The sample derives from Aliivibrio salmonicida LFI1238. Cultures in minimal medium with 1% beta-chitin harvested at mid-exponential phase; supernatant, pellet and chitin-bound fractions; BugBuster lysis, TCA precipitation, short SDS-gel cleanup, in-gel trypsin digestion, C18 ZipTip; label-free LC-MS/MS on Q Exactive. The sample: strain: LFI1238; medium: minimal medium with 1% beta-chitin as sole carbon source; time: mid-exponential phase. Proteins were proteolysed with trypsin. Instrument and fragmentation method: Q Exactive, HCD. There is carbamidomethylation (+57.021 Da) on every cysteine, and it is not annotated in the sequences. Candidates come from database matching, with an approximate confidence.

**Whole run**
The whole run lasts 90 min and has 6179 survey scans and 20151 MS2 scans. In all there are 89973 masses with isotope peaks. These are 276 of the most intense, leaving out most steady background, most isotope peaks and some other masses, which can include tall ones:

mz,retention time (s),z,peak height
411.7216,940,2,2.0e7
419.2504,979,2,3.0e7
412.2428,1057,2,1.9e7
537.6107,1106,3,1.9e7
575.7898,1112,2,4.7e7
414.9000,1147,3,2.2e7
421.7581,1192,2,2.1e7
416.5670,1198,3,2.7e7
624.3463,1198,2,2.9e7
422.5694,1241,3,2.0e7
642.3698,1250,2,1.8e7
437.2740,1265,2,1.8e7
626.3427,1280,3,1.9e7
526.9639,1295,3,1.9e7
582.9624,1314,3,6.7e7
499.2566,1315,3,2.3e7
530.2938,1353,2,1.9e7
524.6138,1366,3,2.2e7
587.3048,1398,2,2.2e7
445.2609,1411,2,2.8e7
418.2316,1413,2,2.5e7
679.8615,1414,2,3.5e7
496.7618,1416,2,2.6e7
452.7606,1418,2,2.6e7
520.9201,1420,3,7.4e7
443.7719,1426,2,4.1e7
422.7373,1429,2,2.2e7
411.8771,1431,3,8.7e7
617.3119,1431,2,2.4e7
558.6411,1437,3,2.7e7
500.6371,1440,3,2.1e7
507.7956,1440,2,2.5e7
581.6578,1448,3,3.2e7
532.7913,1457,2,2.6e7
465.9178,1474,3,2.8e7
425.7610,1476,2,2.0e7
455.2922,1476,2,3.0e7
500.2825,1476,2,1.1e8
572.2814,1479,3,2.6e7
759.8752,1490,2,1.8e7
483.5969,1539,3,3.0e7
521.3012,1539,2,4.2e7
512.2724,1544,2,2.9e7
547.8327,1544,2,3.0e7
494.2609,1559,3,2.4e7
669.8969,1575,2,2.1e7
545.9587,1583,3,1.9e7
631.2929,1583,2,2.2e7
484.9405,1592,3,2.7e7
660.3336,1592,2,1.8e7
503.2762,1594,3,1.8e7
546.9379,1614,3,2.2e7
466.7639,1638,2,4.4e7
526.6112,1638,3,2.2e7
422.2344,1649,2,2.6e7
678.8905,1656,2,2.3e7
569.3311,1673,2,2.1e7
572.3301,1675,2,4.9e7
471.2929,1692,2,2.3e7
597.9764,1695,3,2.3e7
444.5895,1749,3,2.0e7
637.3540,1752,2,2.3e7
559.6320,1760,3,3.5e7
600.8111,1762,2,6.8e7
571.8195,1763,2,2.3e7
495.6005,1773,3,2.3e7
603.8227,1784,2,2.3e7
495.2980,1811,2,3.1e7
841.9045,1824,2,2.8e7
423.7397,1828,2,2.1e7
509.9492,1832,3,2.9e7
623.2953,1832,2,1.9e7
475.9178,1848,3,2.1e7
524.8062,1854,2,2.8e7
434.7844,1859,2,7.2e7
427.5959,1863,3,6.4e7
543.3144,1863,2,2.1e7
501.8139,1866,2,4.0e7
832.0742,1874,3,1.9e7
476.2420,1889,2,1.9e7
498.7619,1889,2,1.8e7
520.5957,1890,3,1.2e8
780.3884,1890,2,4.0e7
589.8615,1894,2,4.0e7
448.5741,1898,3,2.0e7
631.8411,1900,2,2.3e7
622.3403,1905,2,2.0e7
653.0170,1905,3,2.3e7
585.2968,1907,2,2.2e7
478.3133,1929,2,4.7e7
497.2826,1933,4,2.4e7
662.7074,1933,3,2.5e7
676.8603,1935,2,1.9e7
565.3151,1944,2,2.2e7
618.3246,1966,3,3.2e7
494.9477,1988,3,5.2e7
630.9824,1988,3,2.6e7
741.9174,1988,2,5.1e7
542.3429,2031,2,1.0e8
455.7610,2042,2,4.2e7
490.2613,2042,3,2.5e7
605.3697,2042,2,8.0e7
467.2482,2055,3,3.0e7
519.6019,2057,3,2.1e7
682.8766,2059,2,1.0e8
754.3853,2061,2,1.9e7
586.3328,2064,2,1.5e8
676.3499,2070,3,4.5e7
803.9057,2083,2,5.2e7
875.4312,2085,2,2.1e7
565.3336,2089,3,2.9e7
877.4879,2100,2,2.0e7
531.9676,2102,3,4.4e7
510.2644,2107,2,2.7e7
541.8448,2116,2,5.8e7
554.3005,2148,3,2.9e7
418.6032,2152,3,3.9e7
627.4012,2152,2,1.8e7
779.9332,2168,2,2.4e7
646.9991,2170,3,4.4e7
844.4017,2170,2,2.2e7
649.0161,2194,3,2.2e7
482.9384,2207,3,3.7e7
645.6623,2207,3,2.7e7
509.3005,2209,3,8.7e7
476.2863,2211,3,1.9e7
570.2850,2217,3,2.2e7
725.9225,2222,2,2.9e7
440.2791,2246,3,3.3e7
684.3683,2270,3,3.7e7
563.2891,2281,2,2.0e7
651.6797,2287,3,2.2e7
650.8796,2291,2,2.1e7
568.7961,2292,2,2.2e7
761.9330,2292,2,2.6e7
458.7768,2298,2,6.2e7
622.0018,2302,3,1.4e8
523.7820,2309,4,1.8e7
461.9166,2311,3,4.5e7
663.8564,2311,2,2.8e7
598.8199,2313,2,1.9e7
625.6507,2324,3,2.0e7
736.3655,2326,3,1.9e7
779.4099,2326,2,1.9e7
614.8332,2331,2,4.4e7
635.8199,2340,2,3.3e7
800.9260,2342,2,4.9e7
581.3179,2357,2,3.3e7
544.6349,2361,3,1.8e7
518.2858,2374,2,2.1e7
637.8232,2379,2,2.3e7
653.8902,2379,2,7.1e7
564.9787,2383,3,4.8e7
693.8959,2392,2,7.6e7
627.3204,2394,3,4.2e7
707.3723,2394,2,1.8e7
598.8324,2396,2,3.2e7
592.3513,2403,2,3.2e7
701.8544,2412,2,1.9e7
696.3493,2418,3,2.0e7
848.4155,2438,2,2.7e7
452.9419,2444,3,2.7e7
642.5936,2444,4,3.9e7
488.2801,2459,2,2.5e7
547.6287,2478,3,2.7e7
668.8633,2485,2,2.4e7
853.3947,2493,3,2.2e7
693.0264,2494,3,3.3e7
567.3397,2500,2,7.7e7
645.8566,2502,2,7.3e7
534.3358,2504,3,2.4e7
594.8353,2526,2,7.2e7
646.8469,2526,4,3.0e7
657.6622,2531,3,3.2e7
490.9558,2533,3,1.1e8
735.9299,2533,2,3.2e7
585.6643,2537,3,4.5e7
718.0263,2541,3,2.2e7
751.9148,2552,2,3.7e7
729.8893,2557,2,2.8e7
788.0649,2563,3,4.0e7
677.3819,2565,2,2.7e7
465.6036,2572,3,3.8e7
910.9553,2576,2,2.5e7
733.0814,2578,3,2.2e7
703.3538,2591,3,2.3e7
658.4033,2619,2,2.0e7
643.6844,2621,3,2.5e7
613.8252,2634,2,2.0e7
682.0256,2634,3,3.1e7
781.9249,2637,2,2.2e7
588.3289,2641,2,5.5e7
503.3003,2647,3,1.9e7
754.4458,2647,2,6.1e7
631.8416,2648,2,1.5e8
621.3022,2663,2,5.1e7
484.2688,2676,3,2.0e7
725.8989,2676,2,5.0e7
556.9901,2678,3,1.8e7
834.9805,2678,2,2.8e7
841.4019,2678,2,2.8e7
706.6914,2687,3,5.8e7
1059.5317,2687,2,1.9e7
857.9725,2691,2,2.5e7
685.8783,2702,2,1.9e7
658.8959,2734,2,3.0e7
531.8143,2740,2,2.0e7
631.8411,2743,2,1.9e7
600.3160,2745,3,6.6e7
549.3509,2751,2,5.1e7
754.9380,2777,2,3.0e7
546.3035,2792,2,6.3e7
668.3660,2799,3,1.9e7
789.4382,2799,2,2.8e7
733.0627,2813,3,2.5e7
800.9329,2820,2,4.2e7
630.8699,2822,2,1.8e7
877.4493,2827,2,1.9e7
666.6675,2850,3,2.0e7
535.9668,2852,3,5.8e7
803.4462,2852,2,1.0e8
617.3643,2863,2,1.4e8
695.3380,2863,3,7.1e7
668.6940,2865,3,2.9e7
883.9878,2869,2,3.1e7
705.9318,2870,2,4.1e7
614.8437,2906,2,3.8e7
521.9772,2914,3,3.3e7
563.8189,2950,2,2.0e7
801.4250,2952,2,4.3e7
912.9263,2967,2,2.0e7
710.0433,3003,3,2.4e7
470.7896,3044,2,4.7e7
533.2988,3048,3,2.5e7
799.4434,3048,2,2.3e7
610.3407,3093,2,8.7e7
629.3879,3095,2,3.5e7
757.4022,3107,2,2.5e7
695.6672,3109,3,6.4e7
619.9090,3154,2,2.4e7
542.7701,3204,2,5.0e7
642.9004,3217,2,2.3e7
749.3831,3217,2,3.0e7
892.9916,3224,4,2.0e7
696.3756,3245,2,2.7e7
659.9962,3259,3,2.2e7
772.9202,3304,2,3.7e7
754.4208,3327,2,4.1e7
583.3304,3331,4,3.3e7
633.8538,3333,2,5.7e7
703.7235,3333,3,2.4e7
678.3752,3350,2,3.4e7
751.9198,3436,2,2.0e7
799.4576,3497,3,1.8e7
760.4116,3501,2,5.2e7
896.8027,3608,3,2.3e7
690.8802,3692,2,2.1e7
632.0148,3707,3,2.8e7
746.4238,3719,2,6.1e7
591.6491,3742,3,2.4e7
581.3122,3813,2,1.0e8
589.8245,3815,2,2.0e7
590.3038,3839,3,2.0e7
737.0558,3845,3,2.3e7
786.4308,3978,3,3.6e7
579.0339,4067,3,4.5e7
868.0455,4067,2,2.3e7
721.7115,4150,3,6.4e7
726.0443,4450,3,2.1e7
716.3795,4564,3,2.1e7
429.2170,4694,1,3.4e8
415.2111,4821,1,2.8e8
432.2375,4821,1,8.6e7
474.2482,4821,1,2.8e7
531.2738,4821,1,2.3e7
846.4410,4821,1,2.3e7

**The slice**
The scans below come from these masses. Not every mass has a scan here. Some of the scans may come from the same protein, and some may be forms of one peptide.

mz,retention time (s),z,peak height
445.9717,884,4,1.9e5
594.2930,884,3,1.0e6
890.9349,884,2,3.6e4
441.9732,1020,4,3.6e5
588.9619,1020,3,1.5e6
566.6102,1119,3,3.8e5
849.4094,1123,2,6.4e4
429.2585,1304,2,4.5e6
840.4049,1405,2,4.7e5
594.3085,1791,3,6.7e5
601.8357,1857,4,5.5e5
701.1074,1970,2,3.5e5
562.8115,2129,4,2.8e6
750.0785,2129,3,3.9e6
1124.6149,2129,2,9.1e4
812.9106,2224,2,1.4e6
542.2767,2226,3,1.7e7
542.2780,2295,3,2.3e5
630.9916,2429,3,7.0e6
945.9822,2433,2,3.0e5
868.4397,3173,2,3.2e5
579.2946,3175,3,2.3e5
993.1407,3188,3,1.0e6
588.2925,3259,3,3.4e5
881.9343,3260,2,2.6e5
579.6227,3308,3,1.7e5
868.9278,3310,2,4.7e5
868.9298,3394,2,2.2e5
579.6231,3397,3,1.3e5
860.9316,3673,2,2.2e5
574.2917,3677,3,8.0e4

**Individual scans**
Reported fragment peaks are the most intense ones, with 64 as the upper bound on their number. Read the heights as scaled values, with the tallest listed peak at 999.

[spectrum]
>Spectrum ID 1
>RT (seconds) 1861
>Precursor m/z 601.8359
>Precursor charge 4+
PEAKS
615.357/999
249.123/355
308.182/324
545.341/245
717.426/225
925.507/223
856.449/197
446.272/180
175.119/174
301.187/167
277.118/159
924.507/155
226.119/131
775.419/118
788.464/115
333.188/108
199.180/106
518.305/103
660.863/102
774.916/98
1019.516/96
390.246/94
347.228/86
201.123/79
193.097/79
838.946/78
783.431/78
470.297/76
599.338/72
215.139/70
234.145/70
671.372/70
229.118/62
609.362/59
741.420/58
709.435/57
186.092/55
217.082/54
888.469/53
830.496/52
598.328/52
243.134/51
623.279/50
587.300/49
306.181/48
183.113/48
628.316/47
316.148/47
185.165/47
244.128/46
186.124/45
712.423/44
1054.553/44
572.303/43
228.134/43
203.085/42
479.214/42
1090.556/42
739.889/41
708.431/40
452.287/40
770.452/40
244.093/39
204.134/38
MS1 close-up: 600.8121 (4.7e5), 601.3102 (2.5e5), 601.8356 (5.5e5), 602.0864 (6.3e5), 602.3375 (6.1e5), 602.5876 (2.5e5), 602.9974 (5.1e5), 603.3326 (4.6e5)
Peak assignments:
mz,ion
175.119,y1
390.246,y3
518.305,y4
615.357,y5
308.182,y5^2
739.889,y12^2
229.118,b2
470.297,b4
599.338,b5
712.423,b6
660.863,b11^2
774.916,b13^2
838.946,b14^2
598.328,y5-NH3
452.287,b4-H2O
201.123,a2
775.419,b13^2+i
Proposed sequence: LDKLEITIHQELDQIPQSKR
P(correct): 99%
Likely interfering peptide: FESEVYVLSK [z=2] - y2 234.145, b2 277.118, y3 347.228, y5 609.362, y6 708.431, y8 924.507

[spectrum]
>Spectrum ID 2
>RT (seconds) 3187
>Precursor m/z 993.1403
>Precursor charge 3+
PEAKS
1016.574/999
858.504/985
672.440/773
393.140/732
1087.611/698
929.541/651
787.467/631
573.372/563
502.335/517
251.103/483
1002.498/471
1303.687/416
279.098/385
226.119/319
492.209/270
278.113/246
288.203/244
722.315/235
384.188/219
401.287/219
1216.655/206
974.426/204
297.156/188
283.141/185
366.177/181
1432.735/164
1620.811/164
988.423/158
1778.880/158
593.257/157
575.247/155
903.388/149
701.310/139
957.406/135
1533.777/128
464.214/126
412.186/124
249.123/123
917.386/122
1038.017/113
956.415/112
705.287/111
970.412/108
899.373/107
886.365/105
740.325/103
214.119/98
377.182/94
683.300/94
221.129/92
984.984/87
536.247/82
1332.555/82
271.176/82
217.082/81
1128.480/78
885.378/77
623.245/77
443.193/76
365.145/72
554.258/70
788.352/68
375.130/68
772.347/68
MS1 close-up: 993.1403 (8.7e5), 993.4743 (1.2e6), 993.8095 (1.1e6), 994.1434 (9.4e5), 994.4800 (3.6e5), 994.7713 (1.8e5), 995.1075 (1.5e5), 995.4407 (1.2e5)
Peak assignments:
mz,ion
288.203,y2
401.287,y3
502.335,y4
573.372,y5
672.440,y6
787.467,y7
858.504,y8
929.541,y9
1016.574,y10
1087.611,y11
1216.655,y12
1303.687,y13
1432.735,y14
1533.777,y15
1620.811,y16
1778.880,y18
1002.498,y20^2
1038.017,y21^2
279.098,b2
393.140,b3
492.209,b4
593.257,b5
740.325,b6
903.388,b7
974.426,b8
271.176,y2-NH3
375.130,b3-H2O
575.247,b5-H2O
722.315,b6-H2O
885.378,b7-H2O
886.365,b7-NH3
956.415,b8-H2O
957.406,b8-NH3
251.103,a2
365.145,a3
464.214,a4
214.119,internal NV
217.082,internal ES
221.129,internal TF-CO
226.119,internal PQ
249.123,internal TF
278.113,internal YN
283.141,internal PQG
297.156,internal APQ
377.182,internal YNV
384.188,internal PQGT
412.186,internal TFY
Proposed sequence: DYNVTFYAPQGTSTESEASAADVATIIR
P(correct): 99%

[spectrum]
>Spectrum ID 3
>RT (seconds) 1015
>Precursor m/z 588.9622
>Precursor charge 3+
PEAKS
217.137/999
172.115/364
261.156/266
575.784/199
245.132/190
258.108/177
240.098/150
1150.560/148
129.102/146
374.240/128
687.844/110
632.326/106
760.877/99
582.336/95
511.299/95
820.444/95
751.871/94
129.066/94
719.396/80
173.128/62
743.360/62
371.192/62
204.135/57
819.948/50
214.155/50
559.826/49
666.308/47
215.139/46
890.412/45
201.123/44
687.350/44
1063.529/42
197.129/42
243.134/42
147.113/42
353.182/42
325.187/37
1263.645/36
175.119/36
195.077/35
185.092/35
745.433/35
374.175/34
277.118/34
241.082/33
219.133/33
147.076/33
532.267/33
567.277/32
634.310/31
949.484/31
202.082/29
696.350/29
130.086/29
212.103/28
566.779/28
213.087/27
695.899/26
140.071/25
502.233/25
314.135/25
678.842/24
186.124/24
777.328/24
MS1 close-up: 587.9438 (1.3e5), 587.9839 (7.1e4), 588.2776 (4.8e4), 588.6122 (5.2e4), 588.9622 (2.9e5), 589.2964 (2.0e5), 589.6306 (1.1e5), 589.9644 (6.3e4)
Peak assignments:
mz,ion
147.113,y1
204.135,y2
261.156,y3
374.240,y4
511.299,y5
582.336,y6
719.396,y7
820.444,y8
949.484,y9
1063.529,y10
532.267,y10^2
1150.560,y11
575.784,y11^2
1263.645,y12
632.326,y12^2
696.350,y13^2
760.877,y14^2
245.132,b2
374.175,b3
502.233,b4
129.102,y1-H2O
130.086,y1-NH3
186.124,y2-H2O
566.779,y11-H2O^2
687.350,y13-H2O^2
687.844,y13-NH3^2
751.871,y14-H2O^2
217.137,a2
173.128,internal IS-CO
201.123,internal IS
202.082,internal SN
215.139,internal IE-CO
240.098,internal EQ-H2O
243.134,internal IE
258.108,internal EQ
353.182,internal IEQ-H2O
371.192,internal IEQ
567.277,y11-H2O^2+i
Proposed sequence: MIEQISNETHAHIGGK
P(correct): 99%

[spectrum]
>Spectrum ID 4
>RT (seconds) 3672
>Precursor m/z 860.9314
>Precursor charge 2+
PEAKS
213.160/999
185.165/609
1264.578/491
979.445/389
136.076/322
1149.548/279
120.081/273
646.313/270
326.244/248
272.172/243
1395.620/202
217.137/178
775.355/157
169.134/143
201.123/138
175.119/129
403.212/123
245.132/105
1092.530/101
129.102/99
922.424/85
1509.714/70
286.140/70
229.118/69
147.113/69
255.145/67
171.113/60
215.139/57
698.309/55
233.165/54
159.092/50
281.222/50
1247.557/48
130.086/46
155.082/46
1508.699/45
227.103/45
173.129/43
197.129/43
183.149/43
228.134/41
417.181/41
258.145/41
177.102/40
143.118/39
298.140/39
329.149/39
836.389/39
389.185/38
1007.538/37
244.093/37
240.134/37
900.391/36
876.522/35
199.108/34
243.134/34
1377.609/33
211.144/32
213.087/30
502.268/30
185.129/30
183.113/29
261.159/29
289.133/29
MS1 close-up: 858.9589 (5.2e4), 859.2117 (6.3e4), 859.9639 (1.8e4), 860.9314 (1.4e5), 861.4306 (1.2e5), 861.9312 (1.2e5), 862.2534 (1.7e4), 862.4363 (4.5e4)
Peak assignments:
mz,ion
175.119,y1
272.172,y2
403.212,y3
646.313,y5
775.355,y6
922.424,y7
979.445,y8
1092.530,y9
1149.548,y10
1264.578,y11
1395.620,y12
698.309,y12^2
1508.699,y13
213.160,b2
326.244,b3
255.145,y2-NH3
1247.557,y11-NH3
1377.609,y12-H2O
185.165,a2
143.118,internal GL-CO
171.113,internal GL
217.137,internal IM-CO
228.134,internal GLG
245.132,internal IM
286.140,internal N(deam)GL
417.181,internal IMN(deam)G
120.081,Imm-F
159.092,Imm-W
1509.714,y13+i
Proposed sequence: LVIMN(deam)GLGFEGWMPR
P(correct): 99%

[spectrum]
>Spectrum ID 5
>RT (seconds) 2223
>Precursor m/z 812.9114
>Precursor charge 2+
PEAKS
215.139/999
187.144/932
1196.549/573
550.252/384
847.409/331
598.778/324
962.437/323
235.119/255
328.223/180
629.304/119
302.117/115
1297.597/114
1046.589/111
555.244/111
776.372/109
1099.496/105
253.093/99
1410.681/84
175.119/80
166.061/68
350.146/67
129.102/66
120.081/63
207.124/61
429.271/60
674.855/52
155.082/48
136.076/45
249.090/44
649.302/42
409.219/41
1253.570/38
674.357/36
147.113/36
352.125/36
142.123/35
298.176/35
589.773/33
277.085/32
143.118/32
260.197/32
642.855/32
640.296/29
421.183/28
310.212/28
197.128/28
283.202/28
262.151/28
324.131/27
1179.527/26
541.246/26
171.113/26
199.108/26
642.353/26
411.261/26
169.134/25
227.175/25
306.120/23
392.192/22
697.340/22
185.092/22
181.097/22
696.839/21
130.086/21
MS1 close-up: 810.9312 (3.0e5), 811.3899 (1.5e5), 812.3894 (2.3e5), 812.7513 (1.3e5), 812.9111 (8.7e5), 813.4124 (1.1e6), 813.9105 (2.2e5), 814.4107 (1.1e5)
Peak assignments:
mz,ion
175.119,y1
262.151,y2
409.219,y3
629.304,y5
776.372,y6
847.409,y7
962.437,y8
1099.496,y9
550.252,y9^2
1196.549,y10
598.778,y10^2
1297.597,y11
649.302,y11^2
1410.681,y12
215.139,b2
328.223,b3
429.271,b4
392.192,y3-NH3
541.246,y9-H2O^2
1179.527,y10-NH3
589.773,y10-H2O^2
640.296,y11-H2O^2
696.839,y12-H2O^2
197.128,b2-H2O
310.212,b3-H2O
411.261,b4-H2O
187.144,a2
171.113,internal TP-CO
181.097,internal TP-H2O
199.108,internal TP
207.124,internal PH-CO
227.175,internal II
235.119,internal PH
253.093,internal HD
324.131,internal HDA
350.146,internal PHD
421.183,internal PHDA
120.081,Imm-F
136.076,Imm-Y
697.340,y12-H2O^2+i
Proposed sequence: TIITPHDAFGYFSR
P(correct): 99%

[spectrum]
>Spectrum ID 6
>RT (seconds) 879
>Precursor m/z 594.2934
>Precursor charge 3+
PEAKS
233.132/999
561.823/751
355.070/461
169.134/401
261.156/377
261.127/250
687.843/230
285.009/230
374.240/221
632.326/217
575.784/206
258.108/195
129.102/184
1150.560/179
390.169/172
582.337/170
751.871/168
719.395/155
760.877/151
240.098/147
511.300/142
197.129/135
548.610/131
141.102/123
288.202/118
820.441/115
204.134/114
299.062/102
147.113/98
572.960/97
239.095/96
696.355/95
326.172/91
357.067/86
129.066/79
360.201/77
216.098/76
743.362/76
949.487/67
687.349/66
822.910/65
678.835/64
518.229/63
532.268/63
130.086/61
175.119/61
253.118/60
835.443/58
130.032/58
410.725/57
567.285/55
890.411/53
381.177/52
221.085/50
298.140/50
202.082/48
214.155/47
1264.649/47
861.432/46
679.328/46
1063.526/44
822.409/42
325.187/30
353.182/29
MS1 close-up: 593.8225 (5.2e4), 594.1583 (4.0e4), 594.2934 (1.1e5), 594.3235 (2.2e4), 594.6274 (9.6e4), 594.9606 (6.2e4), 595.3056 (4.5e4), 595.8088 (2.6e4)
Against scan 3, the neutral mass is about 15.99 Da heavier. Recurring here: that scan's y8, y9, y10, y10^2, y11, y11^2, y12^2 and y13^2. Moved by the same mass: that scan's b2 to 261.127, b3 to 390.169, b4 to 518.229.
Peak assignments:
mz,ion
147.113,y1
204.134,y2
261.156,y3
374.240,y4
511.300,y5
582.337,y6
719.395,y7
360.201,y7^2
820.441,y8
410.725,y8^2
949.487,y9
1063.526,y10
532.268,y10^2
1150.560,y11
575.784,y11^2
632.326,y12^2
696.355,y13^2
261.127,b2
390.169,b3
518.229,b4
129.102,y1-H2O
130.086,y1-NH3
687.349,y13-H2O^2
687.843,y13-NH3^2
197.129,b2-CH4SO
326.172,b3-CH4SO
233.132,a2
572.960,p-CH4SO^3
202.082,internal SN
240.098,internal EQ-H2O
258.108,internal EQ
Proposed sequence: M(ox)IEQISNETHAHIGGK
P(correct): 99%

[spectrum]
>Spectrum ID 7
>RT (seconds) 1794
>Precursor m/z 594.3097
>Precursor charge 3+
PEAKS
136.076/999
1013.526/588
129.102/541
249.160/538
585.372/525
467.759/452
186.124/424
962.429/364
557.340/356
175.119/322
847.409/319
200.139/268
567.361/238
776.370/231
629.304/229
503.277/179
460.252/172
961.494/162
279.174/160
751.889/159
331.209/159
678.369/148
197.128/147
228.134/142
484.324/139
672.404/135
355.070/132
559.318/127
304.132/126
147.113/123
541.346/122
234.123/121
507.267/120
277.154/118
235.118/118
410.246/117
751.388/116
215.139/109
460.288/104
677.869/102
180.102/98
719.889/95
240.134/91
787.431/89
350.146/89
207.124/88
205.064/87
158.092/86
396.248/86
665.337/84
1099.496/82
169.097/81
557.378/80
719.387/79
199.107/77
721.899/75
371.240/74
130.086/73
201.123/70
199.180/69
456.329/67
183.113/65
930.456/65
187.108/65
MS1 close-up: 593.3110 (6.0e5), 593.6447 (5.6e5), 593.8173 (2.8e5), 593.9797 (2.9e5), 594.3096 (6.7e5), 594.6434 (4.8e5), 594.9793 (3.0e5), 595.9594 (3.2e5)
Compared with scan 5, the neutral mass is about 156.10 Da heavier. Shared peaks include that scan's y1, y5, y6, y7, y8 and y9. Shifted by that mass: scan 5's b2 to 371.240 (b3 here), b3 to 484.324 (b4 here), b4 to 585.372 (b5 here).
Peak assignments:
mz,ion
175.119,y1
629.304,y5
776.370,y6
847.409,y7
962.429,y8
1099.496,y9
371.240,b3
186.124,b3^2
484.324,b4
585.372,b5
410.246,b7^2
467.759,b8^2
503.277,b9^2
158.092,y1-NH3
567.361,b5-H2O
751.388,b13-H2O^2
456.329,a4
557.378,a5
197.128,internal TI-H2O
199.107,internal TP
207.124,internal PH-CO
215.139,internal TI
235.118,internal PH
350.146,internal PHD
136.076,Imm-Y
751.889,b13-H2O^2+i
Proposed sequence: RTIITPHDAFGYFSR
P(correct): 99%

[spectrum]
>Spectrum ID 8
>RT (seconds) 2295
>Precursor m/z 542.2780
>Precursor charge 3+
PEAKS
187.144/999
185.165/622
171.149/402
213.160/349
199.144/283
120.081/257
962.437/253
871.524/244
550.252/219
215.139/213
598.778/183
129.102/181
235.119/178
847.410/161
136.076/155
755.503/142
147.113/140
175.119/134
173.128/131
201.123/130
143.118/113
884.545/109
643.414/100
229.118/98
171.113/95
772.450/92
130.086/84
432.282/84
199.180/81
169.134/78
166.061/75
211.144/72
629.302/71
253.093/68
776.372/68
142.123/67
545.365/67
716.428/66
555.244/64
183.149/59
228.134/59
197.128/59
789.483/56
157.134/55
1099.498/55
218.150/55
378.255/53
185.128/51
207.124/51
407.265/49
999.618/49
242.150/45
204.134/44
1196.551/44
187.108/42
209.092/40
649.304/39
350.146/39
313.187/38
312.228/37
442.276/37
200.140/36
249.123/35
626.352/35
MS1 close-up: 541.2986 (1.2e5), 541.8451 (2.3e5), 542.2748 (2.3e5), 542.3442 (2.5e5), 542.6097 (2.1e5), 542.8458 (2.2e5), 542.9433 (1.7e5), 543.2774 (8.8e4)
The same neutral mass as scan 5, at another charge. The peaks in common include that scan's y6, y7, y8, y9, y9^2, y10, y10^2 and y11^2.
Peak assignments:
mz,ion
175.119,y1
629.302,y5
776.372,y6
847.410,y7
962.437,y8
1099.498,y9
550.252,y9^2
1196.551,y10
598.778,y10^2
649.304,y11^2
215.139,b2
197.128,b2-H2O
187.144,a2
350.146,internal PHD
120.081,Imm-F
136.076,Imm-Y
Proposed sequence: TIITPHDAFGYFSR
P(correct): 99%

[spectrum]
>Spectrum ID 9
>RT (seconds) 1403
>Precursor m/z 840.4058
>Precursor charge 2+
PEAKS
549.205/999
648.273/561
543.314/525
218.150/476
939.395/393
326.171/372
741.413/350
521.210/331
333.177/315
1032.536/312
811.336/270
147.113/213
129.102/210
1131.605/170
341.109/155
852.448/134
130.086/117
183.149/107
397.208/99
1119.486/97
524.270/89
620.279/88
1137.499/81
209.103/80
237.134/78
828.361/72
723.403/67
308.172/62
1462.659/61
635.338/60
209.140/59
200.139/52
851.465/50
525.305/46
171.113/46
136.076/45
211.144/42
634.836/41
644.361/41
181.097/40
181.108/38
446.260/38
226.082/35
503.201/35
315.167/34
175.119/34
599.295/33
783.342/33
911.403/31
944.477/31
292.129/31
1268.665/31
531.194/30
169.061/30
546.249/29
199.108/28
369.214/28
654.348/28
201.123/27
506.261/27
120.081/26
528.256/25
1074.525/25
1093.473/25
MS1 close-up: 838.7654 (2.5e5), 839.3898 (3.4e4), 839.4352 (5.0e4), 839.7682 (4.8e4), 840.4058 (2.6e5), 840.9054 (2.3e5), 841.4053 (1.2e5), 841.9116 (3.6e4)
Peak assignments:
mz,ion
147.113,y1
218.150,y2
333.177,y3
446.260,y4
543.314,y5
644.361,y6
741.413,y7
1032.536,y9
1131.605,y10
1268.665,y11
634.836,y11^2
169.061,b2
226.082,b3
341.109,b4
549.205,b6
648.273,b7
811.336,b8
939.395,b9
1137.499,b11
1462.659,b14
129.102,y1-H2O
130.086,y1-NH3
200.139,y2-H2O
201.123,y2-NH3
315.167,y3-H2O
525.305,y5-H2O
723.403,y7-H2O
851.465,y8-H2O
852.448,y8-NH3
531.194,b6-H2O
1119.486,b11-H2O
521.210,a6
620.279,a7
783.342,a8
911.403,a9
171.113,internal PT-CO
181.097,internal PT-H2O
181.108,internal AH-CO
183.149,internal PI-CO
199.108,internal PT
209.103,internal AH
209.140,internal HV-CO
211.144,internal PI
237.134,internal HV
292.129,internal YQ
308.172,internal AHV
326.171,internal PID
397.208,internal PIDA
524.270,internal PTPID
528.256,internal HVYQ
136.076,Imm-Y
635.338,y11^2+i
Proposed sequence: AN(-nh3)GDAHVYQPTPIDAK
P(correct): 70%
Competing matches: other (confidence 30%)

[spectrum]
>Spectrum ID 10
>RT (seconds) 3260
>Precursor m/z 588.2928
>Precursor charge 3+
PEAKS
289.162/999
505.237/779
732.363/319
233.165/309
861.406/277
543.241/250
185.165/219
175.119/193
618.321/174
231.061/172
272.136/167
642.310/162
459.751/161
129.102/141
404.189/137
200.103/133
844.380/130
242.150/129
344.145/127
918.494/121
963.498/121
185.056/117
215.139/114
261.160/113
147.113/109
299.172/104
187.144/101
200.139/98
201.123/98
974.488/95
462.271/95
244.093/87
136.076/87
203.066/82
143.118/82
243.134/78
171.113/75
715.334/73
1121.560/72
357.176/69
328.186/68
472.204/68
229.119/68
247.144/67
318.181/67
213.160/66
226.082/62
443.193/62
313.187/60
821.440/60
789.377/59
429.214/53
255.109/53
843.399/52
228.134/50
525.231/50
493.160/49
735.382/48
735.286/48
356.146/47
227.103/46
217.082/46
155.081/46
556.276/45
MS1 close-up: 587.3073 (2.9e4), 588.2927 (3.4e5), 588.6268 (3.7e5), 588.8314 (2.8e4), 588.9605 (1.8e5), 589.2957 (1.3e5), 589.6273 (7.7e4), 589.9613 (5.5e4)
Peak assignments:
mz,ion
175.119,y1
289.162,y2
404.189,y3
505.237,y4
618.321,y5
732.363,y6
861.406,y7
974.488,y8
1121.560,y9
231.061,b2
344.145,b3
472.204,b4
543.241,b5
642.310,b6
789.377,b7
272.136,y2-NH3
715.334,y6-NH3
843.399,y7-H2O
844.380,y7-NH3
525.231,b5-H2O
203.066,a2
143.118,internal AV-CO
171.113,internal AV
187.144,internal IT-CO
200.103,internal QA
200.139,internal NI-CO
201.123,internal DI-CO
215.139,internal IT
226.082,internal EN-H2O
228.134,internal NI
229.119,internal DI
233.165,internal FI-CO
242.150,internal IQ
243.134,internal IE
244.093,internal EN
247.144,internal VF
261.160,internal FI
299.172,internal QAV
313.187,internal IQA
318.181,internal AVF
357.176,internal DIQ
Proposed sequence: DDIQAVFIENITDNR
P(correct): 99%
Likely interfering peptide: TDM(ox)EIELPEEIFGVK [z=3] - y1 147.113, b2 217.082, b4 493.160, b6 735.286, y7 821.440, y8 918.494

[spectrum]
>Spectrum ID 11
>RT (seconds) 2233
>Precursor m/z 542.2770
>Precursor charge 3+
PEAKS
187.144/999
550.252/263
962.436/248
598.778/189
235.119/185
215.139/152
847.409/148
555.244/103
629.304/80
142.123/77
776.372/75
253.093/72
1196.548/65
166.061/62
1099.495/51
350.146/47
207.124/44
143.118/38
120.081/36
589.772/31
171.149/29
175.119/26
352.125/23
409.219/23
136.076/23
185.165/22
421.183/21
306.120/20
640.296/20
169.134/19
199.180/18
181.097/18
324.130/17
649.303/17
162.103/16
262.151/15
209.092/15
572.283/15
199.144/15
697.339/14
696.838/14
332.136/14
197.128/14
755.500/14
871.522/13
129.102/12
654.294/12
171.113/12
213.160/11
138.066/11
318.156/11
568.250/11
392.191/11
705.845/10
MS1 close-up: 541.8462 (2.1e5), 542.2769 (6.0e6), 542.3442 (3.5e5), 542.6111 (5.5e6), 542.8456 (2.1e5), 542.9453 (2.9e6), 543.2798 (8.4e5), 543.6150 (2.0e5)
The same neutral mass as scan 5, in a different charge state and at about the same time. The peaks in common include that scan's y6, y7, y8, y9, y9^2, y10, y10^2 and y11^2.
Peak assignments:
mz,ion
175.119,y1
262.151,y2
409.219,y3
572.283,y4
629.304,y5
776.372,y6
847.409,y7
962.436,y8
1099.495,y9
550.252,y9^2
1196.548,y10
598.778,y10^2
649.303,y11^2
705.845,y12^2
215.139,b2
392.191,y3-NH3
589.772,y10-H2O^2
640.296,y11-H2O^2
696.838,y12-H2O^2
197.128,b2-H2O
187.144,a2
207.124,internal PH-CO
235.119,internal PH
253.093,internal HD
324.130,internal HDA
350.146,internal PHD
421.183,internal PHDA
568.250,internal PHDAF
120.081,Imm-F
136.076,Imm-Y
697.339,y12-H2O^2+i
Proposed sequence: TIITPHDAFGYFSR
P(correct): 99%

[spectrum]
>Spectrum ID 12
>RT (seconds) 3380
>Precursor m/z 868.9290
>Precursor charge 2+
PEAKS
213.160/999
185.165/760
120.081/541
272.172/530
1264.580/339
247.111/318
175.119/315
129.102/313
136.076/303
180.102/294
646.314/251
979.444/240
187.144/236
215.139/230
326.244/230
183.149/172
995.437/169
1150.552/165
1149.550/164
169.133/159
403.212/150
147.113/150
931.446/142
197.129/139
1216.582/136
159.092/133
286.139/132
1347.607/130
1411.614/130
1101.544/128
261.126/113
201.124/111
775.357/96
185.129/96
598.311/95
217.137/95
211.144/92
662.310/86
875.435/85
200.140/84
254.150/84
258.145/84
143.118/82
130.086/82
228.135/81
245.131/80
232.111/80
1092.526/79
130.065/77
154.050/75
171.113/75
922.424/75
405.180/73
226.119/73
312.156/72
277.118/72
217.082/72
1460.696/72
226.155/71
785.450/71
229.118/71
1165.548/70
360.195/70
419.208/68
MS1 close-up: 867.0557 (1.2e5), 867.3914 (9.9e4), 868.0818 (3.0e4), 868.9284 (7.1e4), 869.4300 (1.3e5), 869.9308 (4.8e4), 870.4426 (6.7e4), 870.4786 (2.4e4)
Against scan 4, this peptide measures about 16.00 Da heavier. Recurring here: that scan's y3, y5, y6, y7, y8, y9, y10 and y11. Shifted by that mass: scan 4's y12 to 1411.614.
Peak assignments:
mz,ion
175.119,y1
272.172,y2
403.212,y3
646.314,y5
775.357,y6
922.424,y7
979.444,y8
1092.526,y9
1149.550,y10
1264.580,y11
1411.614,y12
213.160,b2
326.244,b3
1347.607,y12-CH4SO
1460.696,y13-CH4SO
185.165,a2
143.118,internal GL-CO
171.113,internal GL
228.135,internal GLG
261.126,internal IM(ox)
277.118,internal FE
286.139,internal N(deam)GL
360.195,internal VIM(ox)
120.081,Imm-F
159.092,Imm-W
1150.552,y10+i
Proposed sequence: LVIM(ox)N(deam)GLGFEGWMPR
P(correct): 99%

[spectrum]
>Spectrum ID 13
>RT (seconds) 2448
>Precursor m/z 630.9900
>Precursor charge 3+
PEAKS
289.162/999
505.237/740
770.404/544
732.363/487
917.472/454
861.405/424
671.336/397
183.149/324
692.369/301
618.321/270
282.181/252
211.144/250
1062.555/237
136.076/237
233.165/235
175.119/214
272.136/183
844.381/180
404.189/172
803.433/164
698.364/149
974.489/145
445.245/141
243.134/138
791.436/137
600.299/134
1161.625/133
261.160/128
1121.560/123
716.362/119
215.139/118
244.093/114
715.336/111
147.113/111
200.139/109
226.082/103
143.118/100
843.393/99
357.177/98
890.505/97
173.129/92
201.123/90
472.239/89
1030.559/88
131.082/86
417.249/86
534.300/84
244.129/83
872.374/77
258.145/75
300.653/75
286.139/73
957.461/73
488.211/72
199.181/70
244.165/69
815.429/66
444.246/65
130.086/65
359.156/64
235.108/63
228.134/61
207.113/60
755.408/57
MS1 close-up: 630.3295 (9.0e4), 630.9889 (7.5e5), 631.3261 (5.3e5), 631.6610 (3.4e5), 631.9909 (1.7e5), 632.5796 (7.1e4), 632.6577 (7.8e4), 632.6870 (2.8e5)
Against scan 10, the neutral mass is about 128.09 Da heavier. The peaks in common include that scan's y2, y3, y4, y5, y6, y7, y8 and y9. Shifted by that mass: scan 10's b2 to 359.156 (b3 here), b3 to 472.239 (b4 here), b4 to 600.299 (b5 here), b5 to 671.336 (b6 here), b6 to 770.404 (b7 here).
Peak assignments:
mz,ion
175.119,y1
289.162,y2
404.189,y3
505.237,y4
618.321,y5
732.363,y6
861.405,y7
974.489,y8
1121.560,y9
244.129,b2
359.156,b3
472.239,b4
600.299,b5
300.653,b5^2
671.336,b6
770.404,b7
917.472,b8
1030.559,b9
272.136,y2-NH3
488.211,y4-NH3
715.336,y6-NH3
843.393,y7-H2O
844.381,y7-NH3
957.461,y8-NH3
444.246,a4
200.139,internal NI-CO
215.139,internal IT
226.082,internal EN-H2O
228.134,internal NI
233.165,internal FI-CO
243.134,internal IE
244.093,internal EN
261.160,internal FI
357.177,internal DIQ
Proposed sequence: KDDIQAVFIENITDNR
P(correct): 99%

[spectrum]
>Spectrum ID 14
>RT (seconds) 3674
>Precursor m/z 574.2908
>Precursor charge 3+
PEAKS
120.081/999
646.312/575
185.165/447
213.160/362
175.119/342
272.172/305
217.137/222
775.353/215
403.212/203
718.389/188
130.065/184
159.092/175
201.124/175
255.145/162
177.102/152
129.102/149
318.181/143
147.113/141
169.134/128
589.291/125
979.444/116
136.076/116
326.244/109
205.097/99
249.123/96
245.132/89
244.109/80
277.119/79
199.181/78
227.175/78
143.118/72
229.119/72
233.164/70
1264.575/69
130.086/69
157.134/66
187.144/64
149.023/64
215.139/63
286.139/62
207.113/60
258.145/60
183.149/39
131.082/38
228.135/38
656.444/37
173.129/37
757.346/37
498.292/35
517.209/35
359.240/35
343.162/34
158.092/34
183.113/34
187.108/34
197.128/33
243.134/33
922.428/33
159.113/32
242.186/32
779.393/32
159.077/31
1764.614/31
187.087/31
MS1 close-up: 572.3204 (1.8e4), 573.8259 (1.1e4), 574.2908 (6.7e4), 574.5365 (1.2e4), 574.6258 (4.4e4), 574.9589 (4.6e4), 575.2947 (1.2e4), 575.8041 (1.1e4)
The same neutral mass as scan 4, in a different charge state and at about the same time. Recurring here: that scan's y1, y2, y3, y5, y6, y7, y8 and y11.
Peak assignments:
mz,ion
175.119,y1
272.172,y2
403.212,y3
589.291,y4
646.312,y5
775.353,y6
922.428,y7
979.444,y8
1264.575,y11
213.160,b2
326.244,b3
158.092,y1-NH3
255.145,y2-NH3
757.346,y6-H2O
185.165,a2
177.102,internal GF-CO
205.097,internal GF
217.137,internal IM-CO
228.135,internal GLG
244.109,internal GW
245.132,internal IM
249.123,internal FE-CO
277.119,internal FE
286.139,internal N(deam)GL
318.181,internal LGF
343.162,internal N(deam)GLG
120.081,Imm-F
159.092,Imm-W
Proposed sequence: LVIMN(deam)GLGFEGWMPR
P(correct): 90%

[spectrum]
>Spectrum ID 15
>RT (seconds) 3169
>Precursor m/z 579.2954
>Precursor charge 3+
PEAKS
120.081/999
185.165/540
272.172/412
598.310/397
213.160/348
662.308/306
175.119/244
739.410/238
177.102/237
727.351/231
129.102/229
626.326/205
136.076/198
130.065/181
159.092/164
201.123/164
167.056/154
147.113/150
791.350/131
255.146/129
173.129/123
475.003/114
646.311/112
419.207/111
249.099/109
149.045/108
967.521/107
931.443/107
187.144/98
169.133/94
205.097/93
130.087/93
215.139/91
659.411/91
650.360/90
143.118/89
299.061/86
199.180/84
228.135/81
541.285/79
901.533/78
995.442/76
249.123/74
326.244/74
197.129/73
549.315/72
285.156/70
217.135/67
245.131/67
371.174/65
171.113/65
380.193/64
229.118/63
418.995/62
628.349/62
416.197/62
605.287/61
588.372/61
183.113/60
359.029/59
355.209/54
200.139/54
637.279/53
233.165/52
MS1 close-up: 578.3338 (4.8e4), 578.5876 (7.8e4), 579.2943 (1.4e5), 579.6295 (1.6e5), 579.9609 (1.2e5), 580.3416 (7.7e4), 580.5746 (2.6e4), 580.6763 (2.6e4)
Compared with scan 12, the neutral mass is about 0.98 Da lighter. Shared peaks include that scan's b2, b3, y1 and y2.
Peak assignments:
mz,ion
175.119,y1
272.172,y2
419.207,y3
605.287,y4
662.308,y5
791.350,y6
995.442,y8
213.160,b2
326.244,b3
628.349,b6
255.146,y2-NH3
355.209,y3-CH4SO
541.285,y4-CH4SO
598.310,y5-CH4SO
727.351,y6-CH4SO
931.443,y8-CH4SO
185.165,a2
228.135,internal GLG
285.156,internal NGL
416.197,internal IMNG
120.081,Imm-F
159.092,Imm-W
Proposed sequence: LVIMNGLGFEGWM(ox)PR
P(correct): 99%

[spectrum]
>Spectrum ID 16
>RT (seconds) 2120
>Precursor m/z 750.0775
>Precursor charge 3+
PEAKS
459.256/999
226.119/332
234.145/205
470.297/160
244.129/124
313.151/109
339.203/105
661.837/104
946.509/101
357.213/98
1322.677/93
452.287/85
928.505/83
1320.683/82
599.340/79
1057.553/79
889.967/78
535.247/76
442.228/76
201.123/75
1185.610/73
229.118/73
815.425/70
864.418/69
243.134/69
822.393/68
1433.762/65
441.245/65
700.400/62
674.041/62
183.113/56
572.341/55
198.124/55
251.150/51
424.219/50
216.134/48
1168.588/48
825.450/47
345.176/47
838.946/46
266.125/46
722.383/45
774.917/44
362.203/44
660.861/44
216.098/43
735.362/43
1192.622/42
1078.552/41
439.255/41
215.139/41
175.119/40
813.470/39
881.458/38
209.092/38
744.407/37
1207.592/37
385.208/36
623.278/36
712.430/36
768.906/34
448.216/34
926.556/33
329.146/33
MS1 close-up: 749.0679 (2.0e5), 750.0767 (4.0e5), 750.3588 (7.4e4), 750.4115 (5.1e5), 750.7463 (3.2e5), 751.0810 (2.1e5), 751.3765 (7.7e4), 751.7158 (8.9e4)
Relative to scan 1, this peptide measures about 156.10 Da lighter. Recurring here: that scan's b2, b4, b5, b6, b11^2, b13^2 and b14^2. Moved by the same mass, divided by the ion's charge: scan 1's y3 to 234.145 (y2 here), y4 to 362.203 (y3 here), y5 to 459.256 (y4 here), y12^2 to 661.837 (y11^2 here).
Peak assignments:
mz,ion
234.145,y2
362.203,y3
459.256,y4
572.341,y5
700.400,y6
815.425,y7
928.505,y8
1057.553,y9
1185.610,y10
1322.677,y11
661.837,y11^2
768.906,y13^2
825.450,y14^2
889.967,y15^2
946.509,y16^2
674.041,y17^3
229.118,b2
357.213,b3
470.297,b4
599.340,b5
712.430,b6
813.470,b7
926.556,b8
660.861,b11^2
774.917,b13^2
838.946,b14^2
216.134,y2-H2O
345.176,y3-NH3
441.245,y4-H2O
442.228,y4-NH3
1168.588,y10-NH3
881.458,y15-NH3^2
339.203,b3-H2O
452.287,b4-H2O
201.123,a2
744.407,p-NH3^3
198.124,internal PQ-CO
215.139,internal IT
216.098,internal QS
226.119,internal PQ
243.134,internal LE
244.129,internal DK
251.150,internal IH
266.125,internal HQ
313.151,internal PQS
Proposed sequence: LDKLEITIHQELDQIPQSK
P(correct): 99%

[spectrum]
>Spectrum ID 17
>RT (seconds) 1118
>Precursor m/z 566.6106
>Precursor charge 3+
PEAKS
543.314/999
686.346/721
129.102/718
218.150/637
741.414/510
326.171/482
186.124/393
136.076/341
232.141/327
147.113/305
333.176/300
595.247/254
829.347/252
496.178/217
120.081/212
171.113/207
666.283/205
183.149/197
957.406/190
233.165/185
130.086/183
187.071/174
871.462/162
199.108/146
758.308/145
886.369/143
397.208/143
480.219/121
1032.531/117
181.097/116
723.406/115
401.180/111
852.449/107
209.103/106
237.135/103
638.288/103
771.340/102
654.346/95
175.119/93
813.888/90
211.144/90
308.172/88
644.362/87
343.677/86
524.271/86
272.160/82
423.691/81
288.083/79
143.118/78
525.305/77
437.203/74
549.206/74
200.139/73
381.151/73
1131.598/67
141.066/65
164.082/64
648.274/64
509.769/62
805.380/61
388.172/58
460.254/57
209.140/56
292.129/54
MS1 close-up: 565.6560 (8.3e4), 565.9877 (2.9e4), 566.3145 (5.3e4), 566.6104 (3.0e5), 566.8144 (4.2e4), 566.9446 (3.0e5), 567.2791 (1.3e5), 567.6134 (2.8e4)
Peak assignments:
mz,ion
147.113,y1
218.150,y2
333.176,y3
543.314,y5
272.160,y5^2
644.362,y6
741.414,y7
1032.531,y9
1131.598,y10
813.888,y15^2
187.071,b2
666.283,b7
829.347,b8
957.406,b9
129.102,y1-H2O
130.086,y1-NH3
200.139,y2-H2O
525.305,y5-H2O
723.406,y7-H2O
852.449,y8-NH3
805.380,y15-NH3^2
549.206,b6-H2O
648.274,b7-H2O
638.288,a7
171.113,internal PT-CO
181.097,internal PT-H2O
183.149,internal PI-CO
199.108,internal PT
209.103,internal AH
209.140,internal HV-CO
211.144,internal PI
237.135,internal HV
288.083,internal N(deam)GD
292.129,internal YQ
308.172,internal AHV
326.171,internal PID
381.151,internal GDAH
397.208,internal PIDA
524.271,internal PTPID
136.076,Imm-Y
Proposed sequence: AN(deam)GDAHVYQPTPIDAK
P(correct): 98%

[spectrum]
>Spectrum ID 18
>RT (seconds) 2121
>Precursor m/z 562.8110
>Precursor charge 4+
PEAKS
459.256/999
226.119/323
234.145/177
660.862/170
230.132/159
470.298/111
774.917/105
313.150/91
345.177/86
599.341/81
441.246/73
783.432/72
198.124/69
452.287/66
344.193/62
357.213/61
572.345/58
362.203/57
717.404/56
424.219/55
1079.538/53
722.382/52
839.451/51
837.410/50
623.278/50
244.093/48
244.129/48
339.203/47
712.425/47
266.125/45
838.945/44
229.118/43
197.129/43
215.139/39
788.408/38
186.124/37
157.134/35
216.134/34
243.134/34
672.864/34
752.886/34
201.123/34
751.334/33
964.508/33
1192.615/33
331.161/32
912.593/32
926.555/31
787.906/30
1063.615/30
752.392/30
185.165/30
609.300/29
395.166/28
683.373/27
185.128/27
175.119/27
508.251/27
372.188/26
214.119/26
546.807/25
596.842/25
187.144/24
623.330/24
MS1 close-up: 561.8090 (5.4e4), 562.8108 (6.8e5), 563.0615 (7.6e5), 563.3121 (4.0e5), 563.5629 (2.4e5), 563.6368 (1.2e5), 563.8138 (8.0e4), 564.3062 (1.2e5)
Same neutral mass as scan 16, at another charge and at about the same time. Shared peaks include scan 16's b8, b11^2, b13^2, b14^2, y2, y3, y4 and y5.
Peak assignments:
mz,ion
234.145,y2
362.203,y3
459.256,y4
230.132,y4^2
572.345,y5
229.118,b2
357.213,b3
470.298,b4
599.341,b5
712.425,b6
926.555,b8
1063.615,b9
660.862,b11^2
717.404,b12^2
774.917,b13^2
838.945,b14^2
216.134,y2-H2O
344.193,y3-H2O
345.177,y3-NH3
441.246,y4-H2O
683.373,y6-NH3
339.203,b3-H2O
452.287,b4-H2O
201.123,a2
187.144,internal IT-CO
197.129,internal IT-H2O
198.124,internal PQ-CO
215.139,internal IT
226.119,internal PQ
243.134,internal LE
244.093,internal DQ
244.129,internal DK
266.125,internal HQ
313.150,internal PQS
395.166,internal HQE
508.251,internal IHQE
839.451,b14^2+i
Proposed sequence: LDKLEITIHQELDQIPQSK
P(correct): 99%

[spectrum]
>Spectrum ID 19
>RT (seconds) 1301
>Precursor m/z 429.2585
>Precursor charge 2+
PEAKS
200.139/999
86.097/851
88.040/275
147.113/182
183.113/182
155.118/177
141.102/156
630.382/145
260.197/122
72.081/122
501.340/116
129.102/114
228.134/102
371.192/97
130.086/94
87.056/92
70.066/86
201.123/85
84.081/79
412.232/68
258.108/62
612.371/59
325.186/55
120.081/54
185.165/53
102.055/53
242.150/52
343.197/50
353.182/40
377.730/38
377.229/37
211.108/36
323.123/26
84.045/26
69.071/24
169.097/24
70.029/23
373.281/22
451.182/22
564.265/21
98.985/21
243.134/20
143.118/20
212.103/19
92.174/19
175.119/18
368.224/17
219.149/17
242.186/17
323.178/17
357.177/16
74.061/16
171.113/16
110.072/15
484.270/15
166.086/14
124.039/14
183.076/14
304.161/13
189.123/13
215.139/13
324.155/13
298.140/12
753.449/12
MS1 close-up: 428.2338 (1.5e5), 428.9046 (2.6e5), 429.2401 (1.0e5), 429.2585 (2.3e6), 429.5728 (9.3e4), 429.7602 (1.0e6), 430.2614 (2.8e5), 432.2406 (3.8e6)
Peak assignments:
mz,ion
147.113,y1
260.197,y2
373.281,y3
501.340,y5
630.382,y6
228.134,b2
357.177,b3
129.102,y1-H2O
130.086,y1-NH3
242.186,y2-H2O
612.371,y6-H2O
211.108,b2-NH3
87.056,a1
200.139,a2
143.118,internal GL-CO
171.113,internal GL
215.139,internal IE-CO
242.150,internal AGL
243.134,internal IE
258.108,internal EAG
371.192,internal IEAG
84.045,Imm-E-H2O
84.081,Imm-K-NH3
86.097,Imm-L/I
102.055,Imm-E
Proposed sequence: NIEAGLIK
P(correct): 99%

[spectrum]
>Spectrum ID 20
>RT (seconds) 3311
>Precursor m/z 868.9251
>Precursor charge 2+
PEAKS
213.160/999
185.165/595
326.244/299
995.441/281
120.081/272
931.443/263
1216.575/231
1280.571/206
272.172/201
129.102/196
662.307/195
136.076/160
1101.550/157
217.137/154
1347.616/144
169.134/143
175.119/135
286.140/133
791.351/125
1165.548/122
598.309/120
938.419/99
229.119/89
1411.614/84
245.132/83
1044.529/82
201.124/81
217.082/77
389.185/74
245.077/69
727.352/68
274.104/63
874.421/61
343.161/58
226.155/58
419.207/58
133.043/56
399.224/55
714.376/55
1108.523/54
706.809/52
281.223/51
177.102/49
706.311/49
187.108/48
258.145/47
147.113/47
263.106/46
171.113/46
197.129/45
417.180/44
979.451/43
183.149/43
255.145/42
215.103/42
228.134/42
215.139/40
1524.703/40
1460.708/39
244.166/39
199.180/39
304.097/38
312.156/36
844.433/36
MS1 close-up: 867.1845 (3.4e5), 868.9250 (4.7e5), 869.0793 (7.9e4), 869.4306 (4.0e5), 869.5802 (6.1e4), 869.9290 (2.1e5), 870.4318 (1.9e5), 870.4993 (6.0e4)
The same precursor as scan 12. A modification may sit on another residue here, which would move the fragments between the two sites. Shared peaks include that scan's b2, b3, y1, y2 and y12.
Peak assignments:
mz,ion
175.119,y1
272.172,y2
419.207,y3
662.307,y5
791.351,y6
938.419,y7
995.441,y8
1108.523,y9
1165.548,y10
1280.571,y11
1411.614,y12
706.311,y12^2
1524.703,y13
213.160,b2
326.244,b3
255.145,y2-NH3
598.309,y5-CH4SO
727.352,y6-CH4SO
874.421,y7-CH4SO
931.443,y8-CH4SO
1044.529,y9-CH4SO
1101.550,y10-CH4SO
1216.575,y11-CH4SO
1347.616,y12-CH4SO
1460.708,y13-CH4SO
185.165,a2
171.113,internal GL
217.137,internal IM-CO
228.134,internal GLG
245.132,internal IM
286.140,internal N(deam)GL
304.097,internal MN(deam)G
343.161,internal N(deam)GLG
417.180,internal IMN(deam)G
120.081,Imm-F
706.809,y12^2+i
Proposed sequence: LVIMN(deam)GLGFEGWM(ox)PR
P(correct): 98%

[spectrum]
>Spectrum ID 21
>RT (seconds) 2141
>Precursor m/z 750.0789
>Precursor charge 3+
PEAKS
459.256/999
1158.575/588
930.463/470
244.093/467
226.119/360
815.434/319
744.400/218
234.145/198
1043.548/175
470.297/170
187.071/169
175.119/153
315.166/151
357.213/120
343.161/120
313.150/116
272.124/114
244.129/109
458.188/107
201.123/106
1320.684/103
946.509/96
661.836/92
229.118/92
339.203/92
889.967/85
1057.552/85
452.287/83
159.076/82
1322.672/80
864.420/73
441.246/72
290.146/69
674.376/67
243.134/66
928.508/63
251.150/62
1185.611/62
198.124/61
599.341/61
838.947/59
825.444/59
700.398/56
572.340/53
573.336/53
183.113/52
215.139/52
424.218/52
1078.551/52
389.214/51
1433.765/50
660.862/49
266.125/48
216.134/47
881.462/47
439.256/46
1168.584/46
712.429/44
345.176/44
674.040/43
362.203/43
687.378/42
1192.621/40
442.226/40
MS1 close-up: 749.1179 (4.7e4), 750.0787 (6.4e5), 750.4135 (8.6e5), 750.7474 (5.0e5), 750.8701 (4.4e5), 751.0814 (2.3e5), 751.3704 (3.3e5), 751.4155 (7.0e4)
Same neutral mass as scan 18, in a different charge state and at about the same time. The peaks in common include scan 18's b5, b6, b11^2, b14^2, y2, y3, y4 and y5.
Peak assignments:
mz,ion
234.145,y2
362.203,y3
459.256,y4
572.340,y5
700.398,y6
928.508,y8
1057.552,y9
1185.611,y10
1322.672,y11
661.836,y11^2
825.444,y14^2
889.967,y15^2
946.509,y16^2
674.040,y17^3
229.118,b2
357.213,b3
470.297,b4
599.341,b5
712.429,b6
660.862,b11^2
838.947,b14^2
216.134,y2-H2O
345.176,y3-NH3
441.246,y4-H2O
442.226,y4-NH3
1168.584,y10-NH3
881.462,y15-NH3^2
339.203,b3-H2O
452.287,b4-H2O
201.123,a2
744.400,p-NH3^3
198.124,internal PQ-CO
215.139,internal IT
226.119,internal PQ
243.134,internal LE
244.093,internal DQ
244.129,internal DK
251.150,internal IH
266.125,internal HQ
313.150,internal PQS
674.376,y17^3+i
Proposed sequence: LDKLEITIHQELDQIPQSK
P(correct): 99%

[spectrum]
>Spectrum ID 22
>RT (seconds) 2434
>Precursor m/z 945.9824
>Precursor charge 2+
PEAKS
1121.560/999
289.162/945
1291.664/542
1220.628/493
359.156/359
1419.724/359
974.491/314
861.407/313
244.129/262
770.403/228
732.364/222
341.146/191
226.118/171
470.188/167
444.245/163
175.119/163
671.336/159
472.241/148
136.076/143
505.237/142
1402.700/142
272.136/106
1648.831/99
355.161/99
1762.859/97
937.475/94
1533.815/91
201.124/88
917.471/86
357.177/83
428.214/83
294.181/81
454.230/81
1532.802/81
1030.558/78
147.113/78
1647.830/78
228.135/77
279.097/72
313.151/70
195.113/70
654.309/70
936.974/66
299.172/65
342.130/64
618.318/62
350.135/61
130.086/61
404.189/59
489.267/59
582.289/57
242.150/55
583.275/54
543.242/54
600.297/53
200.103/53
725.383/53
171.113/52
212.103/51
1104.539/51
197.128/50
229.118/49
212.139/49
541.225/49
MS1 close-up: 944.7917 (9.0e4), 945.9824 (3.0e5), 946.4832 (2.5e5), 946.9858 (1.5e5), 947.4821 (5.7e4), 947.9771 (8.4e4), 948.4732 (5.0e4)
Same neutral mass as scan 13, at another charge and at about the same time. Shared peaks include that scan's y2, y3, y4, y5, y6, y7, y8 and y9.
Peak assignments:
mz,ion
175.119,y1
289.162,y2
404.189,y3
505.237,y4
618.318,y5
732.364,y6
861.407,y7
974.491,y8
1121.560,y9
1220.628,y10
1291.664,y11
1419.724,y12
1532.802,y13
1647.830,y14
1762.859,y15
244.129,b2
359.156,b3
472.241,b4
600.297,b5
671.336,b6
770.403,b7
917.471,b8
1030.558,b9
272.136,y2-NH3
1104.539,y9-NH3
1402.700,y12-NH3
226.118,b2-H2O
341.146,b3-H2O
342.130,b3-NH3
454.230,b4-H2O
582.289,b5-H2O
583.275,b5-NH3
654.309,b6-NH3
444.245,a4
936.974,p-H2O^2
937.475,p-NH3^2
171.113,internal AV
200.103,internal QA
201.124,internal DI-CO
228.135,internal NI
229.118,internal DI
242.150,internal IQ
299.172,internal QAV
357.177,internal DIQ
428.214,internal DIQA
489.267,internal VFIE
1533.815,y13+i
1648.831,y14+i
Proposed sequence: KDDIQAVFIENITDNR
P(correct): 99%

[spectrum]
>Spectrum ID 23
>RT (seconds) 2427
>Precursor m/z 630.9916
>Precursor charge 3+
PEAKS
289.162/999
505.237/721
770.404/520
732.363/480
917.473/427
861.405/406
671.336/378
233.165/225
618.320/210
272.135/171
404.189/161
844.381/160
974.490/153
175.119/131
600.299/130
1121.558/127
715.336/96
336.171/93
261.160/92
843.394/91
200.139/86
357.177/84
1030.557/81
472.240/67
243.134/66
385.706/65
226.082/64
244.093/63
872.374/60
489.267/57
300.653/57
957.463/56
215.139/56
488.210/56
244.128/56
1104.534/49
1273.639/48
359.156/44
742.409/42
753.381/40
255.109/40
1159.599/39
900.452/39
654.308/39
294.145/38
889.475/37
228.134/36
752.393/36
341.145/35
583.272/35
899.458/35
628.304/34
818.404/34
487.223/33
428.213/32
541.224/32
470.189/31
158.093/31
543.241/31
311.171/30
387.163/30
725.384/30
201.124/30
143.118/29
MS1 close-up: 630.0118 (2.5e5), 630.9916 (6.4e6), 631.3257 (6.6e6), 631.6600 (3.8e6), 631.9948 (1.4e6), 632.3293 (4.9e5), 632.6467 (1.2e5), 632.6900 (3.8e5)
Same neutral mass as scan 22, at another charge and at about the same time. Recurring here: that scan's y2, y3, y4, y5, y6, y7, y8 and y9.
Peak assignments:
mz,ion
175.119,y1
289.162,y2
404.189,y3
505.237,y4
618.320,y5
732.363,y6
861.405,y7
974.490,y8
1121.558,y9
244.128,b2
359.156,b3
472.240,b4
600.299,b5
300.653,b5^2
671.336,b6
336.171,b6^2
770.404,b7
385.706,b7^2
917.473,b8
1030.557,b9
1159.599,b10
1273.639,b11
158.093,y1-NH3
272.135,y2-NH3
387.163,y3-NH3
487.223,y4-H2O
488.210,y4-NH3
715.336,y6-NH3
843.394,y7-H2O
844.381,y7-NH3
957.463,y8-NH3
1104.534,y9-NH3
341.145,b3-H2O
583.272,b5-NH3
654.308,b6-NH3
752.393,b7-H2O
753.381,b7-NH3
899.458,b8-H2O
900.452,b8-NH3
742.409,a7
889.475,a8
200.139,internal NI-CO
215.139,internal IT
226.082,internal EN-H2O
228.134,internal NI
233.165,internal FI-CO
243.134,internal IE
244.093,internal EN
261.160,internal FI
357.177,internal DIQ
428.213,internal DIQA
489.267,internal VFIE
Proposed sequence: KDDIQAVFIENITDNR
P(correct): 99%

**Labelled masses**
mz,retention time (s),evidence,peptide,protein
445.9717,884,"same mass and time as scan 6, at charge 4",M(ox)IEQISNETHAHIGGK,Periplasmic solute binding protein (B6EH75)
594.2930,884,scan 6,M(ox)IEQISNETHAHIGGK,Periplasmic solute binding protein (B6EH75)
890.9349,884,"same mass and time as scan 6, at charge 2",M(ox)IEQISNETHAHIGGK,Periplasmic solute binding protein (B6EH75)
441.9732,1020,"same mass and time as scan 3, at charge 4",MIEQISNETHAHIGGK,Periplasmic solute binding protein (B6EH75)
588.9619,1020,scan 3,MIEQISNETHAHIGGK,Periplasmic solute binding protein (B6EH75)
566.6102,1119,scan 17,AN(deam)GDAHVYQPTPIDAK,Periplasmic solute binding protein (B6EH75)
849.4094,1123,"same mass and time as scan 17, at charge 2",AN(deam)GDAHVYQPTPIDAK,Periplasmic solute binding protein (B6EH75)
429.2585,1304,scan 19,NIEAGLIK,Periplasmic solute binding protein (B6EH75)
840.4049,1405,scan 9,AN(-nh3)GDAHVYQPTPIDAK (uncertain),"Periplasmic solute binding protein (B6EH75), if the peptide is right"
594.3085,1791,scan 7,RTIITPHDAFGYFSR,Periplasmic solute binding protein (B6EH75)
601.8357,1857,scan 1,LDKLEITIHQELDQIPQSKR,Periplasmic solute binding protein (B6EH75)
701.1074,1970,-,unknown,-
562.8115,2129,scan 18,LDKLEITIHQELDQIPQSK,Periplasmic solute binding protein (B6EH75)
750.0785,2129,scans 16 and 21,LDKLEITIHQELDQIPQSK,Periplasmic solute binding protein (B6EH75)
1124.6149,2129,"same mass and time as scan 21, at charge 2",LDKLEITIHQELDQIPQSK,Periplasmic solute binding protein (B6EH75)
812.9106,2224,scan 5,TIITPHDAFGYFSR,Periplasmic solute binding protein (B6EH75)
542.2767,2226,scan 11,TIITPHDAFGYFSR,Periplasmic solute binding protein (B6EH75)
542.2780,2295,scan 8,TIITPHDAFGYFSR,Periplasmic solute binding protein (B6EH75)
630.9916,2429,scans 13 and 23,KDDIQAVFIENITDNR,Periplasmic solute binding protein (B6EH75)
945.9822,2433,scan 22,KDDIQAVFIENITDNR,Periplasmic solute binding protein (B6EH75)
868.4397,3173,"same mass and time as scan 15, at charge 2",LVIMNGLGFEGWM(ox)PR,Periplasmic solute binding protein (B6EH75)
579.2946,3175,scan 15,LVIMNGLGFEGWM(ox)PR,Periplasmic solute binding protein (B6EH75)
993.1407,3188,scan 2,DYNVTFYAPQGTSTESEASAADVATIIR,Periplasmic solute binding protein (B6EH75)
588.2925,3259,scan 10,DDIQAVFIENITDNR,Periplasmic solute binding protein (B6EH75)
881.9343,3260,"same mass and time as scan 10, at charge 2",DDIQAVFIENITDNR,Periplasmic solute binding protein (B6EH75)
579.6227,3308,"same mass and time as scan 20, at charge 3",LVIMN(deam)GLGFEGWM(ox)PR,Periplasmic solute binding protein (B6EH75)
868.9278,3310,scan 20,LVIMN(deam)GLGFEGWM(ox)PR,Periplasmic solute binding protein (B6EH75)
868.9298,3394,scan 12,LVIM(ox)N(deam)GLGFEGWMPR,Periplasmic solute binding protein (B6EH75)
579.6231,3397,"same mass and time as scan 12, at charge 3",LVIM(ox)N(deam)GLGFEGWMPR,Periplasmic solute binding protein (B6EH75)
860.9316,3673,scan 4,LVIMN(deam)GLGFEGWMPR,Periplasmic solute binding protein (B6EH75)
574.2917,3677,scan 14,LVIMN(deam)GLGFEGWMPR,Periplasmic solute binding protein (B6EH75)

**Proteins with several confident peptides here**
- Scans 1, 2, 3, 4, 5, 6, 7, 8, 10, 11, 12, 13, 14, 15, 16, 17, 18, 19, 20, 21, 22 and 23: 11 peptides of Periplasmic solute binding protein (VSAL_I1972, B6EH75). These scans cover residues 56-71, 78-92, 148-155, 175-236 and 240-271 of its 303 residues. Scan 9 may belong here too.